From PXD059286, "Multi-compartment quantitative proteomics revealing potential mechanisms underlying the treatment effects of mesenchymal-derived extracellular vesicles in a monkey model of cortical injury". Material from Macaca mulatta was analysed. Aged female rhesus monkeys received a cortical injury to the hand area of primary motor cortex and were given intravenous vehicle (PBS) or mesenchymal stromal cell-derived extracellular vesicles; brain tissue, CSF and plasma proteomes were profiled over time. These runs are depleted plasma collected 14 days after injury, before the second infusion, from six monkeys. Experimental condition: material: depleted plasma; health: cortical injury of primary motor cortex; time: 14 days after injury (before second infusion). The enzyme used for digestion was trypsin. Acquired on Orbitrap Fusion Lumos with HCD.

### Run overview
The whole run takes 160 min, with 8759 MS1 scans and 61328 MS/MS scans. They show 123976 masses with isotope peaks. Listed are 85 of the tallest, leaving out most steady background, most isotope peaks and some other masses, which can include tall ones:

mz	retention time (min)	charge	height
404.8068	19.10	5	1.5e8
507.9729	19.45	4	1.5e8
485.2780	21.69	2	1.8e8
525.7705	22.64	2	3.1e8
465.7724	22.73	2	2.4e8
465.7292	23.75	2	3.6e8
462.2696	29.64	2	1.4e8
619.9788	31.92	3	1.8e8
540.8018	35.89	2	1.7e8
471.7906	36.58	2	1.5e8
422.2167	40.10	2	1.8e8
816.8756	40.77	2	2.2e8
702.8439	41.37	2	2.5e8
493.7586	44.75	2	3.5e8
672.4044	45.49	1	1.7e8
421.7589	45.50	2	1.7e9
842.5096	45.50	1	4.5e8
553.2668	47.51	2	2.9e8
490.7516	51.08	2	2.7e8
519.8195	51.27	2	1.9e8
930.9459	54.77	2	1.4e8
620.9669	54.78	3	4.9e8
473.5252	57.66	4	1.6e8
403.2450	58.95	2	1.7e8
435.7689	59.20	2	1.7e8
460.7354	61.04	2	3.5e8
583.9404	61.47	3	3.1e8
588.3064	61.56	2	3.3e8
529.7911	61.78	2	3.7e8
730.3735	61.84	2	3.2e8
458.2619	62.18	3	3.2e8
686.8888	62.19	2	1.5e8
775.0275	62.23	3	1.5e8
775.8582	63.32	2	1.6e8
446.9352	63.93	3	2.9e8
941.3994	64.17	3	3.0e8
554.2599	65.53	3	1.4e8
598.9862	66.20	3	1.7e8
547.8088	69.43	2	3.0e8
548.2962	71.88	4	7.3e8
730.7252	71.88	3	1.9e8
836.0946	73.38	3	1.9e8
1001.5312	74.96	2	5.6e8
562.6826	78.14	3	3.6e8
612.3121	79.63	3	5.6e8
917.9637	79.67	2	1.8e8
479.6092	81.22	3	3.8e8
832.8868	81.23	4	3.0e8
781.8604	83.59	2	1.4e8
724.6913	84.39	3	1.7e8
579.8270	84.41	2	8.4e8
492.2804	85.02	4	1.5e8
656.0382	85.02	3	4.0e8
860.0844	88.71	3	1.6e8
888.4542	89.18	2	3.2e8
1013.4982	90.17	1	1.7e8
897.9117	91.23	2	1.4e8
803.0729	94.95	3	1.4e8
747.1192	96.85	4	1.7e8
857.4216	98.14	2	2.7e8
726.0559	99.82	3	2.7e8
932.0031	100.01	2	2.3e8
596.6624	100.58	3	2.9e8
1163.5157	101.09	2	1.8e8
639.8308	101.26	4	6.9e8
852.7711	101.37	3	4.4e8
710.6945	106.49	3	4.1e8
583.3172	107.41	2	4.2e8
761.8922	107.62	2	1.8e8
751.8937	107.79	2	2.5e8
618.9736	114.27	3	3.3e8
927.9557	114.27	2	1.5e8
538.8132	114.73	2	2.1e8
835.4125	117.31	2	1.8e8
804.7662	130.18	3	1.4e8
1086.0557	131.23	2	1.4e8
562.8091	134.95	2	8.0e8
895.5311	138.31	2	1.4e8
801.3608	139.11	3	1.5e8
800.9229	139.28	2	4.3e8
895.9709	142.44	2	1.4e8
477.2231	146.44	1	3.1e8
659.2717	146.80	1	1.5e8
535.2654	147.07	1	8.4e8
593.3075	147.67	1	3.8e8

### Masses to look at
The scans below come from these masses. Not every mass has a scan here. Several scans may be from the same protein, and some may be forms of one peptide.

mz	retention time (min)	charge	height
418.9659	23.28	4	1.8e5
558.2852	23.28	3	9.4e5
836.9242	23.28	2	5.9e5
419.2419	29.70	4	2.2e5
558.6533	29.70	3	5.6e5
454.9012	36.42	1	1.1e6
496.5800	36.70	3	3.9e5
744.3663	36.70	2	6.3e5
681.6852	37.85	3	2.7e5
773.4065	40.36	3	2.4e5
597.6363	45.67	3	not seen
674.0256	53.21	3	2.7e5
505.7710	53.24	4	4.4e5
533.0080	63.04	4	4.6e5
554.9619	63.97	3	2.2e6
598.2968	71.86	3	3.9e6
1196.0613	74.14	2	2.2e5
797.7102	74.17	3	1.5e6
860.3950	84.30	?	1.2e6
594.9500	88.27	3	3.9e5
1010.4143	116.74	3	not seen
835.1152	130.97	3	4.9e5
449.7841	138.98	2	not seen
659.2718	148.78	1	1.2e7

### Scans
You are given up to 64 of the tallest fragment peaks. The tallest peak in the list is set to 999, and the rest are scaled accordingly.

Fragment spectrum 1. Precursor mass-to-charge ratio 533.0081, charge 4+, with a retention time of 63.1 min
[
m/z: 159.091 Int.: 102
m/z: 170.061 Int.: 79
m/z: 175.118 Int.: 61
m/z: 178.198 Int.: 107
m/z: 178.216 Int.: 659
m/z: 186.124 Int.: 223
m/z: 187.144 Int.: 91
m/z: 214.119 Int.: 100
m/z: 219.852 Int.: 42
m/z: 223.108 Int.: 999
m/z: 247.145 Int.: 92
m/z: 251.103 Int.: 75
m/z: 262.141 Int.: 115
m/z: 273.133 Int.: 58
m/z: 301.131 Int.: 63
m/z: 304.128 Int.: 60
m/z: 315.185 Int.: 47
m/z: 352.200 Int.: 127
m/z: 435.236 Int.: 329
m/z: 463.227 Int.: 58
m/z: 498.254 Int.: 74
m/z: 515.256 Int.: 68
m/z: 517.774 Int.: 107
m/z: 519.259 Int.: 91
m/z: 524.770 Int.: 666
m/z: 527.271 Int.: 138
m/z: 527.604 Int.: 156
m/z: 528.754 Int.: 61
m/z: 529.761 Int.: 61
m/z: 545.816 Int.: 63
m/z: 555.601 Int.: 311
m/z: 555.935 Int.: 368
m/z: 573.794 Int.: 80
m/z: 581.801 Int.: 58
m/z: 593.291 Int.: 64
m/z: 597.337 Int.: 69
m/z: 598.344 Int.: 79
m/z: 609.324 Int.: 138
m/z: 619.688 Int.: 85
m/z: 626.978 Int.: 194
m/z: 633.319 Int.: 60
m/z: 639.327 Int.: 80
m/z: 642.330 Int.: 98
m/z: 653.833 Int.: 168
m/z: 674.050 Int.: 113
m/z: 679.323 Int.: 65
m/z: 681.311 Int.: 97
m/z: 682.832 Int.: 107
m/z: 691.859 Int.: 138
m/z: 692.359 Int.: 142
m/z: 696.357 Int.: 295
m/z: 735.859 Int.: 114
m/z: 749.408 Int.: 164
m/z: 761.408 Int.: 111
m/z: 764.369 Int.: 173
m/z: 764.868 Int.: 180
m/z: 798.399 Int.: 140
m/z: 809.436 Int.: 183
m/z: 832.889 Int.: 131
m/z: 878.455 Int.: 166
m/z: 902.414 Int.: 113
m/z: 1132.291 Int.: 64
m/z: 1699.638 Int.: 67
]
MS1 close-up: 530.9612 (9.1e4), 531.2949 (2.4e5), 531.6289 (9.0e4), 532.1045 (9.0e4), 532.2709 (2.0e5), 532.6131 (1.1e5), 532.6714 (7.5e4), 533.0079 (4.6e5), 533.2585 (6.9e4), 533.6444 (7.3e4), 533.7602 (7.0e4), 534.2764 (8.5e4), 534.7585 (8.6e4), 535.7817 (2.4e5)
Matched peaks: 175.118 y1, 435.236 y3, 749.408 y5, 878.455 y6, 517.774 y8 2+, 581.801 y9 2+, 639.327 y10 2+, 682.832 y11 2+, 764.369 y12 2+, 832.889 y13 2+, 555.601 y13 3+, 593.291 y14 3+, 626.978 y15 3+, 251.103 b2, 223.108 a2, 528.754 prec-NH3 4+, 352.200 int(TIH), 159.091 imm. W, 555.935 y13 3+ isotope, 764.868 y12 2+ isotope
Candidates, best first:
1. SYTIHYSDQGVEWKPYR (confident, 99%)

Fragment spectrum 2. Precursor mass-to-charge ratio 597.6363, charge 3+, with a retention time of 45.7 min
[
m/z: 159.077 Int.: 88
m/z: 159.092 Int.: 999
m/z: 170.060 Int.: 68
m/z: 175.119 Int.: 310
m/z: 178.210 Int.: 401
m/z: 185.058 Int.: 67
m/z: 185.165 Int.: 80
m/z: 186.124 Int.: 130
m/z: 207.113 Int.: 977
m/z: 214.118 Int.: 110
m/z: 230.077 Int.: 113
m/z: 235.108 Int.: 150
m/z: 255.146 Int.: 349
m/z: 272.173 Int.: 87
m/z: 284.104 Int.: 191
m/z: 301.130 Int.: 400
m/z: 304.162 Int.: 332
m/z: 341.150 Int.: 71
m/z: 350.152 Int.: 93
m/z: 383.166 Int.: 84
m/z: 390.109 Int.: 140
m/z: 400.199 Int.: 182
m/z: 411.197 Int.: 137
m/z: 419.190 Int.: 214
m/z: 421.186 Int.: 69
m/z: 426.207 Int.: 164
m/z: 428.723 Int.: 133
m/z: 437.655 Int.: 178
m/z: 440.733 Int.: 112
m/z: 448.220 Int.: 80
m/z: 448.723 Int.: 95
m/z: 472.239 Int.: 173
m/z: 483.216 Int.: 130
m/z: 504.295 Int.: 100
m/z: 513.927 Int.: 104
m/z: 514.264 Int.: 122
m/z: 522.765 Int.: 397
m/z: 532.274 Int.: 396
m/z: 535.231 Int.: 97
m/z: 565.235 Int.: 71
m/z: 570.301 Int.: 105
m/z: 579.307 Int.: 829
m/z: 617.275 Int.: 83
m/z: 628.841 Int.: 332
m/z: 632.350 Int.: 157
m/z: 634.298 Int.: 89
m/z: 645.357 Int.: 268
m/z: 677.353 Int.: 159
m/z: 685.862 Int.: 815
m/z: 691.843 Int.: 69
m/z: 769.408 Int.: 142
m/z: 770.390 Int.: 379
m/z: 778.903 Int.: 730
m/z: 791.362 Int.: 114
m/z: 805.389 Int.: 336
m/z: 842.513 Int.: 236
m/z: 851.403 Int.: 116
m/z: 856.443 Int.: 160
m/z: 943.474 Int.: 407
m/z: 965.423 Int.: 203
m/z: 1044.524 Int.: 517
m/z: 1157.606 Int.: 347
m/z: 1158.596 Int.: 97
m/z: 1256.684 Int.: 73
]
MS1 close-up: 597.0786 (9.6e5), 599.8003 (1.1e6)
Matched peaks: 175.119 y1, 504.295 y4, 632.350 y5, 769.408 y6, 856.443 y7, 428.723 y7 2+, 943.474 y8, 472.239 y8 2+, 1044.524 y9, 522.765 y9 2+, 1157.606 y10, 579.307 y10 2+, 1256.684 y11, 628.841 y11 2+, 685.862 y12 2+, 778.903 y13 2+, 235.108 b2, 421.186 b3, 535.231 b4, 634.298 b5, 570.301 y10-H2O 2+, 677.353 y12-NH3 2+, 770.390 y13-NH3 2+, 617.275 b5-NH3, 207.113 a2, 186.124 int(NV-CO), 214.118 int(NV), 301.130 int(WN), 350.152 int(YW), 400.199 int(WNV), 159.092 imm. W
Candidates, best first:
1. AYWNVLTSSHQNSKR (confident, 99%)
Probable co-eluting peptide: DNC(cam)C(cam)ILDER, 2+, precursor 597.75. Ions: 230.077 b2, 304.162 y2, 390.109 b3, 419.190 y3, 532.274 y4, 645.357 y5, 805.389 y6, 965.423 y7

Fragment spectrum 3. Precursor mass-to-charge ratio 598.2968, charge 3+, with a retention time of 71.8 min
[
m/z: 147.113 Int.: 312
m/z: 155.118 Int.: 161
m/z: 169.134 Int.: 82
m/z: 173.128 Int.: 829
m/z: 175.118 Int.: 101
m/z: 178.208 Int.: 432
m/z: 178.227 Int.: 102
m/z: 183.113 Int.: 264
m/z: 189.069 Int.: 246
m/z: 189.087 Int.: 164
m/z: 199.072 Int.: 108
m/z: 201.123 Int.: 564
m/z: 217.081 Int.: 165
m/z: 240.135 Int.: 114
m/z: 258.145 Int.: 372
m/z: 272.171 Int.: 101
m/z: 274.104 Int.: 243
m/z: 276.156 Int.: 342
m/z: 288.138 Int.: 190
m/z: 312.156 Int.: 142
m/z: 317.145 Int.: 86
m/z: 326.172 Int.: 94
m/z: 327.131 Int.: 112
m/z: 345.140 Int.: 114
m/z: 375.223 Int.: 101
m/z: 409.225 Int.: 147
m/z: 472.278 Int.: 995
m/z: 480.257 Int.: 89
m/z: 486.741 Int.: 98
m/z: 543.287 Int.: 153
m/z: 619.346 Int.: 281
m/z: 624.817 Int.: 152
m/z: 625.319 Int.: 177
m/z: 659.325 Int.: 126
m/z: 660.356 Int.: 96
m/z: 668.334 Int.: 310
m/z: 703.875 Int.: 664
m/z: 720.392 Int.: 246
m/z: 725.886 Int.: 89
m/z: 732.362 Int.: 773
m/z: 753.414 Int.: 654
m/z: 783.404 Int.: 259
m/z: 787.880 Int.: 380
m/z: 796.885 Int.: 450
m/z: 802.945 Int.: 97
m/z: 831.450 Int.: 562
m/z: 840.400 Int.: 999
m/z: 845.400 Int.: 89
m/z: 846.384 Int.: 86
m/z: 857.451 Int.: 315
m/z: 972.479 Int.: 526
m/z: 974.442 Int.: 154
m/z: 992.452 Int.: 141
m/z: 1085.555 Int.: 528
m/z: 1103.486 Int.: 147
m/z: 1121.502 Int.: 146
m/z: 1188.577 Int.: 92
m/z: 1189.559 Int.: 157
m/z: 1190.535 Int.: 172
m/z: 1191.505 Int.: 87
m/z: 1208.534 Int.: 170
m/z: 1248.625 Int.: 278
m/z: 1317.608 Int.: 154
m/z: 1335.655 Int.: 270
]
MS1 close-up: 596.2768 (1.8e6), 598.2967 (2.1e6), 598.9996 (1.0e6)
Matched peaks: 147.113 y1, 276.156 y2, 375.223 y3, 472.278 y4, 619.346 y5, 720.392 y6, 857.451 y7, 972.479 y8, 486.741 y8 2+, 1085.555 y9, 543.287 y9 2+, 1248.625 y10, 624.817 y10 2+, 1335.655 y11, 668.334 y11 2+, 732.362 y13 2+, 796.885 y14 2+, 840.400 y15 2+, 201.123 b2, 258.145 y2-H2O, 659.325 y11-H2O 2+, 787.880 y14-H2O 2+, 183.113 b2-H2O, 312.156 b3-H2O, 173.128 a2, 189.087 int(SE-CO), 199.072 int(SE-H2O), 217.081 int(SE), 274.104 int(SEG), 326.172 int(PVE), 345.140 int(SEGA), 625.319 y10 2+ isotope
Candidates, best first:
1. LSEGASYLDHTFPVEK (confident, 99%)

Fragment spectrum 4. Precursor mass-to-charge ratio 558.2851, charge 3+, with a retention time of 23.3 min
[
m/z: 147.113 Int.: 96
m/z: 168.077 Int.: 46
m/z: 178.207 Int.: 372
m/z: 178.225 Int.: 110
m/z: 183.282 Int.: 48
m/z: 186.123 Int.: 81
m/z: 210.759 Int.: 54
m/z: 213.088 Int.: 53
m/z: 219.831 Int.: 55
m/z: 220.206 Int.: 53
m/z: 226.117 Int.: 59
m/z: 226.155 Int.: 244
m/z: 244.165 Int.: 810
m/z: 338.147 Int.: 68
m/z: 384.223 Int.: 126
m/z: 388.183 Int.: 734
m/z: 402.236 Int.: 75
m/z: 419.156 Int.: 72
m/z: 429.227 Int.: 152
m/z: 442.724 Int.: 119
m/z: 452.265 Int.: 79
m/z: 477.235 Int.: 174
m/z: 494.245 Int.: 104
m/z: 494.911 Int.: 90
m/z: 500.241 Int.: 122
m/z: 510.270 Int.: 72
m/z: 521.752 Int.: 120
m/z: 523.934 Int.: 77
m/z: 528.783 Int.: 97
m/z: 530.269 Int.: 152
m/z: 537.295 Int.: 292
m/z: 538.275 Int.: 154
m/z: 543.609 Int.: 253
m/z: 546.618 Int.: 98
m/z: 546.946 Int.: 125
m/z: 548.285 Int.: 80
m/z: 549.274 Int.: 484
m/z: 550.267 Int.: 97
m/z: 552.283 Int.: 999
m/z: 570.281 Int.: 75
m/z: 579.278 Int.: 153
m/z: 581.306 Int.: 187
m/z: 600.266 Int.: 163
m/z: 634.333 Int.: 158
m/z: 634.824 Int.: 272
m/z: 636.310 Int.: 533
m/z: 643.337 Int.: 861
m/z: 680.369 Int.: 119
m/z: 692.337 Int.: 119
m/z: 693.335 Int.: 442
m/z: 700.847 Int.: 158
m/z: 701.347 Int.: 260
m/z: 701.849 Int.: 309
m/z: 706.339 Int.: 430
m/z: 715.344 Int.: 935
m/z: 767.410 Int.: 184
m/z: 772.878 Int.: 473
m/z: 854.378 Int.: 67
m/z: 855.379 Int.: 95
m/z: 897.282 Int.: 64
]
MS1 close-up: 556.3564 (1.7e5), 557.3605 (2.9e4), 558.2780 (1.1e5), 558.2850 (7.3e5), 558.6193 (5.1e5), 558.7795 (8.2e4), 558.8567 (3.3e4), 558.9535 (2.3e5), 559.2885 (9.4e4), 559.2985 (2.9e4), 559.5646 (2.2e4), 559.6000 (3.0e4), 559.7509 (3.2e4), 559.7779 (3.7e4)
Matched peaks: 147.113 y1, 244.165 y2, 402.236 y4, 537.295 y9 2+, 643.337 y11 2+, 700.847 y12 2+, 510.270 y13 3+, 388.183 b4, 600.266 b6, 530.269 b9 2+, 636.310 b11 2+, 715.344 b13 2+, 226.155 y2-H2O, 384.223 y4-H2O, 500.241 y5-NH3, 528.783 y9-NH3 2+, 634.333 y11-H2O 2+, 634.824 y11-NH3 2+, 692.337 y12-NH3 2+, 521.752 b9-NH3 2+, 570.281 b10-NH3 2+, 706.339 b13-H2O 2+, 552.283 prec-H2O 3+, 186.123 int(GK), 213.088 int(DP), 701.347 y12 2+ isotope, 701.849 y12 2+ 2nd isotope
Candidates, best first:
1. SGKDPDRFRPDGTPK (confident, 99%)
Probable co-eluting peptide: QGYSVEAHPK, 2+, precursor 558.28. Ions: 452.265 y4, 581.306 y5, 680.369 y6, 767.410 y7

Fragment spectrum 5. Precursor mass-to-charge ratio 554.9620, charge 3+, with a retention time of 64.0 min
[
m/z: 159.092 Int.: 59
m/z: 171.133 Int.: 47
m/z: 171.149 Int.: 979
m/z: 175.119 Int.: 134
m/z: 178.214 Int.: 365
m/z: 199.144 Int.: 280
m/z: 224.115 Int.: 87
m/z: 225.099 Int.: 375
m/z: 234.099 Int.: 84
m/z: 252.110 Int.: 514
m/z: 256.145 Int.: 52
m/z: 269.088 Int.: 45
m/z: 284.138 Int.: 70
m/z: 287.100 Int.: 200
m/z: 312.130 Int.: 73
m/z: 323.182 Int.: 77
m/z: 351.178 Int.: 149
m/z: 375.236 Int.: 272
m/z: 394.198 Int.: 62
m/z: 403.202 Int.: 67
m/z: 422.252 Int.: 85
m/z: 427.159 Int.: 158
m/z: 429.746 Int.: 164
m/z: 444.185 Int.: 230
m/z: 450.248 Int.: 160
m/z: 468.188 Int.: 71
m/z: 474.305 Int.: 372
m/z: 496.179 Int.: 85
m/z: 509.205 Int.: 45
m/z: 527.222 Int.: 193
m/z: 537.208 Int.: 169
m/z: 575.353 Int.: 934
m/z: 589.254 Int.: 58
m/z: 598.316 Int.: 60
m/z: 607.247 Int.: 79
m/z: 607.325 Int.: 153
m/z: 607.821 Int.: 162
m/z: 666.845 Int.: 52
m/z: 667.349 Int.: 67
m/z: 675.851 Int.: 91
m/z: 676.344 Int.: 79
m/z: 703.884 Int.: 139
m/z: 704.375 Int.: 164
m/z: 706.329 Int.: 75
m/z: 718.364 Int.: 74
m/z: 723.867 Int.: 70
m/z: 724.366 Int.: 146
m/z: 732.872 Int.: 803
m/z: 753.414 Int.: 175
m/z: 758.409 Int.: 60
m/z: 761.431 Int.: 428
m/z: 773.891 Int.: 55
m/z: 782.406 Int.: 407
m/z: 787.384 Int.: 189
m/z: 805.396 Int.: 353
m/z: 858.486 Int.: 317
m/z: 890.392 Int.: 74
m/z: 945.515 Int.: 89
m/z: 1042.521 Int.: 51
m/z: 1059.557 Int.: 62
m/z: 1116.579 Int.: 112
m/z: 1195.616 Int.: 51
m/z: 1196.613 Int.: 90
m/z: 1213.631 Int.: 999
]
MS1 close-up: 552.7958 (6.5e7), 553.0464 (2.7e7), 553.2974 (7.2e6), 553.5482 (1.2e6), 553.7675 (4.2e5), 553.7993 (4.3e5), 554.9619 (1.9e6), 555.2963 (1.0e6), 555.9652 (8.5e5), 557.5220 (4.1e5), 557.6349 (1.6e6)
Matched peaks: 175.119 y1, 375.236 y3, 474.305 y4, 575.353 y5, 761.431 y6, 858.486 y7, 429.746 y7 2+, 945.515 y8, 1059.557 y9, 1116.579 y10, 1213.631 y11, 607.325 y11 2+, 675.851 y12 2+, 732.872 y14 2+, 782.406 y15 2+, 199.144 b2, 450.248 b5, 718.364 b8, 805.396 b9, 403.202 b9 2+, 1195.616 y11-H2O, 1196.613 y11-NH3, 598.316 y11-H2O 2+, 666.845 y12-H2O 2+, 723.867 y14-H2O 2+, 773.891 y15-NH3 2+, 787.384 b9-H2O, 394.198 b9-H2O 2+, 171.149 a2, 422.252 a5, 252.110 int(GGH), 256.145 int(PW-CO), 284.138 int(PW), 351.178 int(VGGH), 159.092 imm. W, 607.821 y11 2+ isotope, 667.349 y12-H2O 2+ isotope
Candidates, best first:
1. VVGGHPGNSPWTVSLR (confident, 99%)

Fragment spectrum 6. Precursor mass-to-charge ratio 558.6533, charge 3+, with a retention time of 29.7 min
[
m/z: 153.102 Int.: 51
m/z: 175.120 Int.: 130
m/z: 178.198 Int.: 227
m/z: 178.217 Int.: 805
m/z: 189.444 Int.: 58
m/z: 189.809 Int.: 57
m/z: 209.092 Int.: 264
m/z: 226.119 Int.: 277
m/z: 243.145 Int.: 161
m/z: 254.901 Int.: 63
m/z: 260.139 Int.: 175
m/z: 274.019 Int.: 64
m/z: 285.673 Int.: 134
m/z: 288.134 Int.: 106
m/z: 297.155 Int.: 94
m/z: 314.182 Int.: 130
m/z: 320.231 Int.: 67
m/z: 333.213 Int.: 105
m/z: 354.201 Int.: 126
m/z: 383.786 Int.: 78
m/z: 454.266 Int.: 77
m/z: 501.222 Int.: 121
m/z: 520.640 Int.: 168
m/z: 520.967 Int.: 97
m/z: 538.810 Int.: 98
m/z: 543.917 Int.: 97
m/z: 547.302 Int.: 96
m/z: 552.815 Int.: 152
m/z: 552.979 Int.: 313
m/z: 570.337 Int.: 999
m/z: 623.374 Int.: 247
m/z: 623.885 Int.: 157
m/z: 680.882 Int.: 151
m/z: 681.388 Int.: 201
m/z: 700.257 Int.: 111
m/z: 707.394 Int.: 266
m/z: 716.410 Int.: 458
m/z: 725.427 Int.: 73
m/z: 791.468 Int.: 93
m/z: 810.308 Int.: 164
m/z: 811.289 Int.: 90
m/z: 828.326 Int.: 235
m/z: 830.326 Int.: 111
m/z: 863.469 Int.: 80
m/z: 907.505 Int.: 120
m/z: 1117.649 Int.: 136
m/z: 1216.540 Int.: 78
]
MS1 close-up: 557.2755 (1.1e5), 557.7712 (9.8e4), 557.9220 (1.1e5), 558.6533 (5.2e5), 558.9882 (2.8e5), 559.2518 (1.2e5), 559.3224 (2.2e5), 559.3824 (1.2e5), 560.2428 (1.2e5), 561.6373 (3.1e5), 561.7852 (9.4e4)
Matched peaks: 175.120 y1, 570.337 y5, 285.673 y5 2+, 707.394 y6, 354.201 y6 2+, 907.505 y8, 454.266 y8 2+, 1117.649 y10, 623.374 y11 2+, 680.882 y12 2+, 716.410 y13 2+, 520.640 y14 3+, 243.145 b2, 314.182 b3, 552.815 b10 2+, 226.119 b2-NH3, 297.155 b3-NH3, 552.979 prec-NH3 3+, 681.388 y12 2+ isotope
Candidates, best first:
1. NKADKPLSIHPQGIR (confident, 99%)

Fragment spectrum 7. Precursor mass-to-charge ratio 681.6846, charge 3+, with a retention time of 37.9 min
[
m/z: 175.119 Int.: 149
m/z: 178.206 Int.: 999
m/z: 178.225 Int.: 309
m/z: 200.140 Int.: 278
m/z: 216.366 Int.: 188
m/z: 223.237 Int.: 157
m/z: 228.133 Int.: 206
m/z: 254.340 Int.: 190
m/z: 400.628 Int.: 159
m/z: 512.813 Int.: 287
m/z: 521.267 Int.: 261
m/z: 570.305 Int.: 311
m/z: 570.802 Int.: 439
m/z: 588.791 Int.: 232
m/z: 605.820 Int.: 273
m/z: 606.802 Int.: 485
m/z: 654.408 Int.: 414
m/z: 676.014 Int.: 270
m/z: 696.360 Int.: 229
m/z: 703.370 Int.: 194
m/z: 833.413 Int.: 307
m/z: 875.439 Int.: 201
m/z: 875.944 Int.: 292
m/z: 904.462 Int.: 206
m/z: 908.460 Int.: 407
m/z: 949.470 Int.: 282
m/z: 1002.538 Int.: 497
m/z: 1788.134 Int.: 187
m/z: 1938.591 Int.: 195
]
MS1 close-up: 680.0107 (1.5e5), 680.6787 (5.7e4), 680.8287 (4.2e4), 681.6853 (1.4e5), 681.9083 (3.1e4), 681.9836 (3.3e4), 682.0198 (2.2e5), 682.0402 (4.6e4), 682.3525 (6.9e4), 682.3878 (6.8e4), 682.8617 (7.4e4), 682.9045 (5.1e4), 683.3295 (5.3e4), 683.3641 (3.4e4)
Matched peaks: 696.360 y6, 833.413 y7, 904.462 y8, 521.267 y9 2+, 908.460 y16 2+, 228.133 b2, 1002.538 b9, 570.305 b10 2+, 605.820 b11 2+, 875.439 b16-H2O 2+, 875.944 b16-NH3 2+, 200.140 a2, 676.014 prec-NH3 3+, 570.802 b10 2+ isotope
Candidates, best first:
1. NLASRPYSLHAHGLSYEK (probable, 90%)

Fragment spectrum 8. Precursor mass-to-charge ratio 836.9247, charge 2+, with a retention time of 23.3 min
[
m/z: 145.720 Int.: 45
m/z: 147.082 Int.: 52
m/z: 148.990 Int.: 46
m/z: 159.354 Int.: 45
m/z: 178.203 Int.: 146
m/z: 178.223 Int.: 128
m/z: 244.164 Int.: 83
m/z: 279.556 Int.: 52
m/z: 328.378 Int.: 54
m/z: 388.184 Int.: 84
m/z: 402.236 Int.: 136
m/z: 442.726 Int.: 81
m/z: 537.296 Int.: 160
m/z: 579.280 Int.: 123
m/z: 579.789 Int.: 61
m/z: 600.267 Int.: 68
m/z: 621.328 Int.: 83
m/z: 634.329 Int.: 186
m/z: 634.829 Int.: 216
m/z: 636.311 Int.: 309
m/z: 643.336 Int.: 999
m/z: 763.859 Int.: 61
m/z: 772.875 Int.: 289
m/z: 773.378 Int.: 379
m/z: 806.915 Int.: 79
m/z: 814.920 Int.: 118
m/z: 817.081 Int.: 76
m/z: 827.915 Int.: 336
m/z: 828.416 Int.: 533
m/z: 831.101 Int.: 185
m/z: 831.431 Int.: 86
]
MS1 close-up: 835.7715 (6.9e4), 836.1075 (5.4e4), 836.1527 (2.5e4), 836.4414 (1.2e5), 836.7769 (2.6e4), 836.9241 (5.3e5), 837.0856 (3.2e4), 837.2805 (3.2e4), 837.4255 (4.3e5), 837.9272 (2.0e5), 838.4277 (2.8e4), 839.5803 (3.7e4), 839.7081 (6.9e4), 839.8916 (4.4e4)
Same neutral mass as scan 4, at another charge and at about the same time. Recurring here: scan 4's b4, b6, b11 2+, y2, y4, y9 2+ and y11 2+.
Matched peaks: 244.164 y2, 402.236 y4, 537.296 y9 2+, 643.336 y11 2+, 388.184 b4, 600.267 b6, 636.311 b11 2+, 763.859 b14 2+, 634.329 y11-H2O 2+, 634.829 y11-NH3 2+, 827.915 prec-H2O 2+, 828.416 prec-NH3 2+
Candidates, best first:
1. SGKDPDRFRPDGTPK (probable, 90%)

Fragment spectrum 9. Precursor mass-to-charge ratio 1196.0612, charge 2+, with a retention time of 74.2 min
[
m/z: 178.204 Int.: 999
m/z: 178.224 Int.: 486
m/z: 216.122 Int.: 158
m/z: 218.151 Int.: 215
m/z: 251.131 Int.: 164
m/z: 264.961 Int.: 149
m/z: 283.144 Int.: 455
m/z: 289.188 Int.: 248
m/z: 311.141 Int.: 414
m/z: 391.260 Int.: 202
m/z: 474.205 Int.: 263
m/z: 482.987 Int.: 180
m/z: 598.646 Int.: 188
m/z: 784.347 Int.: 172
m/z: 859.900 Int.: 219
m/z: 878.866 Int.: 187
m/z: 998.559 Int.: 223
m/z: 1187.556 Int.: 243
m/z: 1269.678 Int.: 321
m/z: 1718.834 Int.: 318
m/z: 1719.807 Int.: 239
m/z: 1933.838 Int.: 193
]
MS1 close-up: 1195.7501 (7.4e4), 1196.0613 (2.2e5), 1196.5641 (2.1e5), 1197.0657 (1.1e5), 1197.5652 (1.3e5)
Matched peaks: 218.151 y2, 289.188 y3, 998.559 y10, 1269.678 y13, 1718.834 y17, 311.141 b2, 474.205 b3, 283.144 a2, 1187.556 prec-NH3 2+
Candidates, best first:
1. YFYAQGNYDAAERGPGGVWAAK (probable, 90%)

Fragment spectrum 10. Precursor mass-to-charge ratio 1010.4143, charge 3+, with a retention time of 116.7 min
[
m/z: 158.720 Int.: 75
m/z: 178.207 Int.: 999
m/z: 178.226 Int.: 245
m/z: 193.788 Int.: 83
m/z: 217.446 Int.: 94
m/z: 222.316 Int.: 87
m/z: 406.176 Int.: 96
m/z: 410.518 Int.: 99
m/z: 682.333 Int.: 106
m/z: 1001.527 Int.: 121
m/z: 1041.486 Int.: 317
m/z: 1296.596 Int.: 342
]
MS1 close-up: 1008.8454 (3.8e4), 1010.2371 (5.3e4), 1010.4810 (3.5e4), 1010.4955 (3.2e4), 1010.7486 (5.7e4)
Matched peaks: 682.333 y5, 1041.486 y8, 1296.596 y11
Candidates, best first:
1. NPDGDSHGPWC(cam)YTMDPGTPFDYC(cam)ALR (possible, 60%)

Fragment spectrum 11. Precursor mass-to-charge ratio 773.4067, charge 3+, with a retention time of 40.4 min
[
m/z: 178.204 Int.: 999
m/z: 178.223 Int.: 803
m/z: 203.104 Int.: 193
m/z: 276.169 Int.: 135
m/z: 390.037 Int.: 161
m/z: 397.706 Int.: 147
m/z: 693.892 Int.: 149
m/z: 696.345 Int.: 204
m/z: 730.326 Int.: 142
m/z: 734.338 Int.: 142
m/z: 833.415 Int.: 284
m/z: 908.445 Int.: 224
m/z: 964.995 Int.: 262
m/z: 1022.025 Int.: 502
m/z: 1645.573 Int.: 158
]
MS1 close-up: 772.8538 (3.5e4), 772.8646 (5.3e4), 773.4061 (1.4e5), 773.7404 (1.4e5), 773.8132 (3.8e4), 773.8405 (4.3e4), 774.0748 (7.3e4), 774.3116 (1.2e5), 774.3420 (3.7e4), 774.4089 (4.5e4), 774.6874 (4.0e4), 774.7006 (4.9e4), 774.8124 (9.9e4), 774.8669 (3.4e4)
Compared with scan 7, this peptide measures about 275.17 Da heavier. Recurring here: that scan's y6, y7 and y16 2+.
Matched peaks: 696.345 y6, 833.415 y7, 908.445 y16 2+, 964.995 y17 2+, 276.169 b2, 1022.025 b18 2+
Candidates, best first:
1. FKNLASRPYSLHAHGLSYEK (probable, 90%)

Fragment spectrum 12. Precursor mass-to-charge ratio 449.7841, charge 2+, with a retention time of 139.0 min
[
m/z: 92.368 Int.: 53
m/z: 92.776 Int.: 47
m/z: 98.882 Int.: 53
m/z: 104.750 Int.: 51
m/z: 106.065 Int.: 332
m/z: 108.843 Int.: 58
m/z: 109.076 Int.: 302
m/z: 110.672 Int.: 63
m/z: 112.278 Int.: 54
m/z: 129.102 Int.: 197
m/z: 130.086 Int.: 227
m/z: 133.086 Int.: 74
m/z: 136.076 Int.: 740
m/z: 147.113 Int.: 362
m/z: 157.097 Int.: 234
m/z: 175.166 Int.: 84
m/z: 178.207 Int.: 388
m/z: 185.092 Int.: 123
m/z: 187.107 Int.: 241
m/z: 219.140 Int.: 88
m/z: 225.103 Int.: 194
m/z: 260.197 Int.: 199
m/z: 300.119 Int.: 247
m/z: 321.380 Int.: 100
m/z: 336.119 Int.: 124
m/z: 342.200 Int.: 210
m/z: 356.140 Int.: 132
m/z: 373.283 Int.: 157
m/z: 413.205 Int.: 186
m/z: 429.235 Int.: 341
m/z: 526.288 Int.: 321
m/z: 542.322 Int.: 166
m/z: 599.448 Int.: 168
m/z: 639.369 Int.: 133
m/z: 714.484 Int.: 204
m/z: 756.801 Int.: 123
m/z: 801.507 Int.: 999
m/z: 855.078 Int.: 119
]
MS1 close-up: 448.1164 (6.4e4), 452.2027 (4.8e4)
Matched peaks: 147.113 y1, 260.197 y2, 373.283 y3, 599.448 y5, 714.484 y6, 801.507 y7, 185.092 b2, 300.119 b3, 413.205 b4, 526.288 b5, 639.369 b6, 129.102 y1-H2O, 130.086 y1-NH3, 157.097 a2, 342.200 int(DLL), 429.235 int(SDLL)
Candidates, best first:
1. PSDLLLLK (confident, 99%)

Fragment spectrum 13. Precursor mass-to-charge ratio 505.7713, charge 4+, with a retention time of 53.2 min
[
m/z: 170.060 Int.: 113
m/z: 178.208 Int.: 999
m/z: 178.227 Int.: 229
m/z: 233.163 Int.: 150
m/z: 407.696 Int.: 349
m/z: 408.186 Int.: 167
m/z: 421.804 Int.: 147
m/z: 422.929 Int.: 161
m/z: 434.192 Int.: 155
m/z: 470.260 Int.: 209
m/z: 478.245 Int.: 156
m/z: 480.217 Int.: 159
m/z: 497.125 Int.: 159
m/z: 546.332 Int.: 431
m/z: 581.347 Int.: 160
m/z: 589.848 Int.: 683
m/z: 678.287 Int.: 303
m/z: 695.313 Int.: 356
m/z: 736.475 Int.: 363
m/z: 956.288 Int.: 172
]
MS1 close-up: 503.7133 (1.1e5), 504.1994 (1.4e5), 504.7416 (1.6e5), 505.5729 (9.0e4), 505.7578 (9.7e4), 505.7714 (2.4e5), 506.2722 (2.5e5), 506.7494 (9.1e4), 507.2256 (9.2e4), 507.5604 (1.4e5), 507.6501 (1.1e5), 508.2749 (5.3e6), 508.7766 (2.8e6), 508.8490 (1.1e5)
Matched peaks: 736.475 y6, 546.332 y9 2+, 589.848 y10 2+, 695.313 b6, 678.287 b6-NH3, 480.217 int(HLDN)
Candidates, best first:
1. SQHLDNFSNQIGKLYKK (probable, 90%)

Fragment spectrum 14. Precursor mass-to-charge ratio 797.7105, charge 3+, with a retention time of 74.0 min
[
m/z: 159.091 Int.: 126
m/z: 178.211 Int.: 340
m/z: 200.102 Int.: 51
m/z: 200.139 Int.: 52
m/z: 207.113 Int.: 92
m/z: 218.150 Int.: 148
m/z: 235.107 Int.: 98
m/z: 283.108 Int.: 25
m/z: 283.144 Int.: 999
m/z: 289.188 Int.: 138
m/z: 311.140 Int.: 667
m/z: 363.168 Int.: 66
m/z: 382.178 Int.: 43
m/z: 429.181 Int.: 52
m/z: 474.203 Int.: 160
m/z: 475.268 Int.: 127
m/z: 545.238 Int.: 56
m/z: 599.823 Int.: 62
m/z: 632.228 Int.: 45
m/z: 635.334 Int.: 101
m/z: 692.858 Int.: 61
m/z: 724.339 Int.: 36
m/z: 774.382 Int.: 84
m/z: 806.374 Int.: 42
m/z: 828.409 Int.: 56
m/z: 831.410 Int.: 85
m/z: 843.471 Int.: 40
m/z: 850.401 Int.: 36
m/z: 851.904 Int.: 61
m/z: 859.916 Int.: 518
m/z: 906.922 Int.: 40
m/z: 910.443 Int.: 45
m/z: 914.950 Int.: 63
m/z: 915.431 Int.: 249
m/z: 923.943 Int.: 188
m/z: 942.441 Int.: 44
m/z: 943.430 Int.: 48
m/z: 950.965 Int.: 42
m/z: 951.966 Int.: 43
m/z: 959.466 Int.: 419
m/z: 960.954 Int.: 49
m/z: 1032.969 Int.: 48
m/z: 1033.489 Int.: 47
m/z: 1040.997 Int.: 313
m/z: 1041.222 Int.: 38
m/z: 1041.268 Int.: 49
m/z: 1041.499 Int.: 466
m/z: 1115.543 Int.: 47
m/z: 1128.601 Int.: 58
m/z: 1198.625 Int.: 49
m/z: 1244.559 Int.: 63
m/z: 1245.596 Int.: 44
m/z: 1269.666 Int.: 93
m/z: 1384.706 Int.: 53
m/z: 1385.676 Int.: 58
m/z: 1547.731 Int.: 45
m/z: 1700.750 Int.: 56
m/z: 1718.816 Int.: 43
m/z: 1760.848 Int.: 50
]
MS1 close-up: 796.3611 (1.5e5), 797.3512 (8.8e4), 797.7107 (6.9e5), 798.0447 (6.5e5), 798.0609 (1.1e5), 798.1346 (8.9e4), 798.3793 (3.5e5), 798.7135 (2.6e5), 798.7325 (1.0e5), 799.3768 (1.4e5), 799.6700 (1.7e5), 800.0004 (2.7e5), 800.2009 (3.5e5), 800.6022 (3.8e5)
The same neutral mass as scan 9, in a different charge state and at about the same time. Shared peaks include scan 9's b2, b3, y2, y3, y13 and y17.
Matched peaks: 218.150 y2, 289.188 y3, 475.268 y4, 1198.625 y12, 599.823 y12 2+, 1269.666 y13, 635.334 y13 2+, 1384.706 y14, 692.858 y14 2+, 1547.731 y15, 774.382 y15 2+, 831.410 y16 2+, 1718.816 y17, 859.916 y17 2+, 923.943 y18 2+, 959.466 y19 2+, 1040.997 y20 2+, 311.140 b2, 474.203 b3, 545.238 b4, 200.139 y2-H2O, 914.950 y18-H2O 2+, 915.431 y18-NH3 2+, 950.965 y19-NH3 2+, 283.144 a2, 200.102 int(AQ), 207.113 int(YA-CO), 235.107 int(YA), 363.168 int(YAQ), 382.178 int(FYA), 159.091 imm. W, 1041.499 y20 2+ isotope
Candidates, best first:
1. YFYAQGNYDAAERGPGGVWAAK (confident, 99%)

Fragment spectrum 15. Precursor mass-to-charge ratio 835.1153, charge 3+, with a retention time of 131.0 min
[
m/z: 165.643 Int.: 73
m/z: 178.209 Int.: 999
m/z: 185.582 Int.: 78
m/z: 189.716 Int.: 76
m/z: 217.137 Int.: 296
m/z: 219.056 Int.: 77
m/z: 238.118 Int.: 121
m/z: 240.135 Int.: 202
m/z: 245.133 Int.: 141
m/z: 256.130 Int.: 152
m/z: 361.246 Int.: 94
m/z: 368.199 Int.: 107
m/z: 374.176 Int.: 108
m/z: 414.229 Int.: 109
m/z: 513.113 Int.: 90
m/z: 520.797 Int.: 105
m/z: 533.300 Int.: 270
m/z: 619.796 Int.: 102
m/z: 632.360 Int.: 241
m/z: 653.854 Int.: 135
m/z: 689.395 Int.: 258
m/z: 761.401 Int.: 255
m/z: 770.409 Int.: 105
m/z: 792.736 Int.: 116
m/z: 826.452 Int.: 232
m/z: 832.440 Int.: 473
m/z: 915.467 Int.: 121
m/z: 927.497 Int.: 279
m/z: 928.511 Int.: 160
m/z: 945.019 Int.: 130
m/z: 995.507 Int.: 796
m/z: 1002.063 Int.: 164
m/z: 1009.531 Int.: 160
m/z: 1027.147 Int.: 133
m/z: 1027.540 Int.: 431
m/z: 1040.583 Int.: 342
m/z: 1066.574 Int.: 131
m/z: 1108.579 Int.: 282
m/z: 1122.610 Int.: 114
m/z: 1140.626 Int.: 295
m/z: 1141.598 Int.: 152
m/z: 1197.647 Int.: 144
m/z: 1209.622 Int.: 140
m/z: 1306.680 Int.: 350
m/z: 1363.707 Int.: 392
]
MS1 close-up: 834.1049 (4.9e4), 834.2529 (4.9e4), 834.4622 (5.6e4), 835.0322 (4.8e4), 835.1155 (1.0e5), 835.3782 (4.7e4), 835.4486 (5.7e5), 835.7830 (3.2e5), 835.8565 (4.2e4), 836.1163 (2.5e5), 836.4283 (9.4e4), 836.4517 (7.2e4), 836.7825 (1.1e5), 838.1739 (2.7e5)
Matched peaks: 361.246 y3, 533.300 y5, 632.360 y6, 761.401 y7, 832.440 y8, 995.507 y9, 1108.579 y10, 1209.622 y11, 1306.680 y12, 653.854 y12 2+, 1363.707 y13, 770.409 b7, 1027.540 b10, 1140.626 b11, 1197.647 b12, 1066.574 y21-NH3 2+, 240.135 b2-H2O, 1009.531 b10-H2O, 1122.610 b11-H2O, 927.497 b18-H2O 2+, 238.118 int(GPT-H2O), 256.130 int(GPT)
Candidates, best first:
1. EKPQSSISGLLGPTLYAEVGDTIK (confident, 99%)

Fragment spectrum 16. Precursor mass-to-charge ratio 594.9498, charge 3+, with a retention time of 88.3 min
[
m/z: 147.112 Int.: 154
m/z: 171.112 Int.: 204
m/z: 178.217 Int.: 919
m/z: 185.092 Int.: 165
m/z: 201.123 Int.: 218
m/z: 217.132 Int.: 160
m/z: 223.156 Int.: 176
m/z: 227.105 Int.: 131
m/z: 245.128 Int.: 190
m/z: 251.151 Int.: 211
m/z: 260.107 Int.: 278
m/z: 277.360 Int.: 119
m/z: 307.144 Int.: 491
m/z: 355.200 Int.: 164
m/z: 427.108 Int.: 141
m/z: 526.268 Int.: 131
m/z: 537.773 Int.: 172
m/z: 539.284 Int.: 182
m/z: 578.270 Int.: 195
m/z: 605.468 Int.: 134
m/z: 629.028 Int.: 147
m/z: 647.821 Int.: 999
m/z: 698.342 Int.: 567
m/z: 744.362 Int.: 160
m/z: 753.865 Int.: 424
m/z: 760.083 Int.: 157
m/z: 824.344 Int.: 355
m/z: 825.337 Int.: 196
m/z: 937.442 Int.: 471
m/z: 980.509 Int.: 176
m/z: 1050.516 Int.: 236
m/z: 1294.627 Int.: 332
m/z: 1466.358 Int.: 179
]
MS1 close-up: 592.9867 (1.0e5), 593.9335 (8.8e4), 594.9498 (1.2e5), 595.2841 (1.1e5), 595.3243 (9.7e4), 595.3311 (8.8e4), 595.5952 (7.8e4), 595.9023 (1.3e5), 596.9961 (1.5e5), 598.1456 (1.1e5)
Matched peaks: 147.112 y1, 307.144 y2, 578.270 y4, 824.344 y6, 1050.516 y8, 1294.627 y10, 647.821 y10 2+, 698.342 y11 2+, 260.107 b3, 753.865 y12-NH3 2+, 217.132 int(PF-CO), 245.128 int(PF)
Candidates, best first:
1. AGMQTPFLIMDRDC(cam)K (confident, 99%)

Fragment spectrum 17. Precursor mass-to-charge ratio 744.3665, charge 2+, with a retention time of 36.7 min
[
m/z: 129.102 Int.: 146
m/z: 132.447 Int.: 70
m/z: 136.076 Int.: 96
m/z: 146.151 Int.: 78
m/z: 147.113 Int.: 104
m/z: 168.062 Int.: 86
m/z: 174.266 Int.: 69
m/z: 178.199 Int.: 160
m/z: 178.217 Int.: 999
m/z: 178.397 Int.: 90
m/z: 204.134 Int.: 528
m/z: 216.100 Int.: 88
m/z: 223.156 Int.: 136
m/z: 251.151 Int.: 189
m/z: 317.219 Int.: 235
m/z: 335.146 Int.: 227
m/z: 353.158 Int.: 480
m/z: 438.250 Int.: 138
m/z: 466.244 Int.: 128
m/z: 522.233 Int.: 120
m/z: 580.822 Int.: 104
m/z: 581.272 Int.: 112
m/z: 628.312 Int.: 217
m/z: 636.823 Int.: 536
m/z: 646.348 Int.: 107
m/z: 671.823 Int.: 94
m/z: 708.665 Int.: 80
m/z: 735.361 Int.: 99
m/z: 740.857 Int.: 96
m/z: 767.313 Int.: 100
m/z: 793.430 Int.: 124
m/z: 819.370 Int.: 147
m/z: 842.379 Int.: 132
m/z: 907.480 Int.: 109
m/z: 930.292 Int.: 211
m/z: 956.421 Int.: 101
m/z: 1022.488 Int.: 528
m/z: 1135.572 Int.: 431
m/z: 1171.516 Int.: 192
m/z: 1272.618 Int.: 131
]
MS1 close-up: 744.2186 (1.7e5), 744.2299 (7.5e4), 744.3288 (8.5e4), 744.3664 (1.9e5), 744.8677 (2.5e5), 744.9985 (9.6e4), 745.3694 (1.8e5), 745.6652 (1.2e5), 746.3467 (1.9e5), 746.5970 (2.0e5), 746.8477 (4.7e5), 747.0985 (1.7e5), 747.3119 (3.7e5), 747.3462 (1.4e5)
Matched peaks: 147.113 y1, 204.134 y2, 317.219 y3, 646.348 y6, 793.430 y7, 907.480 y8, 1022.488 y9, 1135.572 y10, 1272.618 y11, 636.823 y11 2+, 216.100 b2, 353.158 b3, 466.244 b4, 581.272 b5, 842.379 b7, 522.233 b9 2+, 1171.516 b10, 129.102 y1-H2O, 628.312 y11-NH3 2+, 335.146 b3-H2O, 438.250 a4, 735.361 prec-H2O 2+, 223.156 int(HL-CO), 251.151 int(HL)
Candidates, best first:
1. SQHLDNFSNQIGK (confident, 99%)

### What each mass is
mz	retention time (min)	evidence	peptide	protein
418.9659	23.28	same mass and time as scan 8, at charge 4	SGKDPDRFRPDGTPK	SAA4
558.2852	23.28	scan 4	SGKDPDRFRPDGTPK	SAA4
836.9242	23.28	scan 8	SGKDPDRFRPDGTPK	SAA4
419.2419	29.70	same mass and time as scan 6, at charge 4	NKADKPLSIHPQGIR	Coagulation factor V (G7MFA4)
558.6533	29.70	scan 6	NKADKPLSIHPQGIR	Coagulation factor V (G7MFA4)
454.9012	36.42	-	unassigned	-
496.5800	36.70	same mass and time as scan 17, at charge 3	SQHLDNFSNQIGK	Coagulation factor V (G7MFA4)
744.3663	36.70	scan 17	SQHLDNFSNQIGK	Coagulation factor V (G7MFA4)
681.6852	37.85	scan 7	NLASRPYSLHAHGLSYEK	Coagulation factor V (G7MFA4)
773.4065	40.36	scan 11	FKNLASRPYSLHAHGLSYEK	Coagulation factor V (G7MFA4)
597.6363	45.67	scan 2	AYWNVLTSSHQNSKR	SAA4
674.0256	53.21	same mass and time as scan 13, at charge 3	SQHLDNFSNQIGKLYKK	Coagulation factor V (G7MFA4)
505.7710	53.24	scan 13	SQHLDNFSNQIGKLYKK	Coagulation factor V (G7MFA4)
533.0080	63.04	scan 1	SYTIHYSDQGVEWKPYR	Coagulation factor V (G7MFA4)
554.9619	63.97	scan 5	VVGGHPGNSPWTVSLR	MST1
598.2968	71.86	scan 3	LSEGASYLDHTFPVEK	Coagulation factor V (G7MFA4)
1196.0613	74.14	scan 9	YFYAQGNYDAAERGPGGVWAAK	SAA4
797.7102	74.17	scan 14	YFYAQGNYDAAERGPGGVWAAK	SAA4
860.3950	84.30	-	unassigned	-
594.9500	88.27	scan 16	AGMQTPFLIMDRDC(cam)K	Coagulation factor V (G7MFA4)
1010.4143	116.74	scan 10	NPDGDSHGPWC(cam)YTMDPGTPFDYC(cam)ALR (uncertain)	MST1, if the peptide is right
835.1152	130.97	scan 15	EKPQSSISGLLGPTLYAEVGDTIK	Coagulation factor V (G7MFA4)
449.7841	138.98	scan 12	PSDLLLLK	Coagulation factor V (G7MFA4)
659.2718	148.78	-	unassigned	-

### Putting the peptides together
- Scans 1, 3, 6, 7, 11, 12, 13, 15, 16 and 17: 10 peptides of Coagulation factor V (EGK_01948, G7MFA4). These scans cover residues 76-99, 104-118, 122-137, 377-393, 916-923, 1631-1650, 1865-1879 and 2123-2139 of its 2195 residues.
- Scans 2, 4, 8, 9 and 14: 3 peptides of Serum amyloid A protein (SAA4, F6V9Q5). These scans cover residues 38-74 and 114-128 of its 130 residues.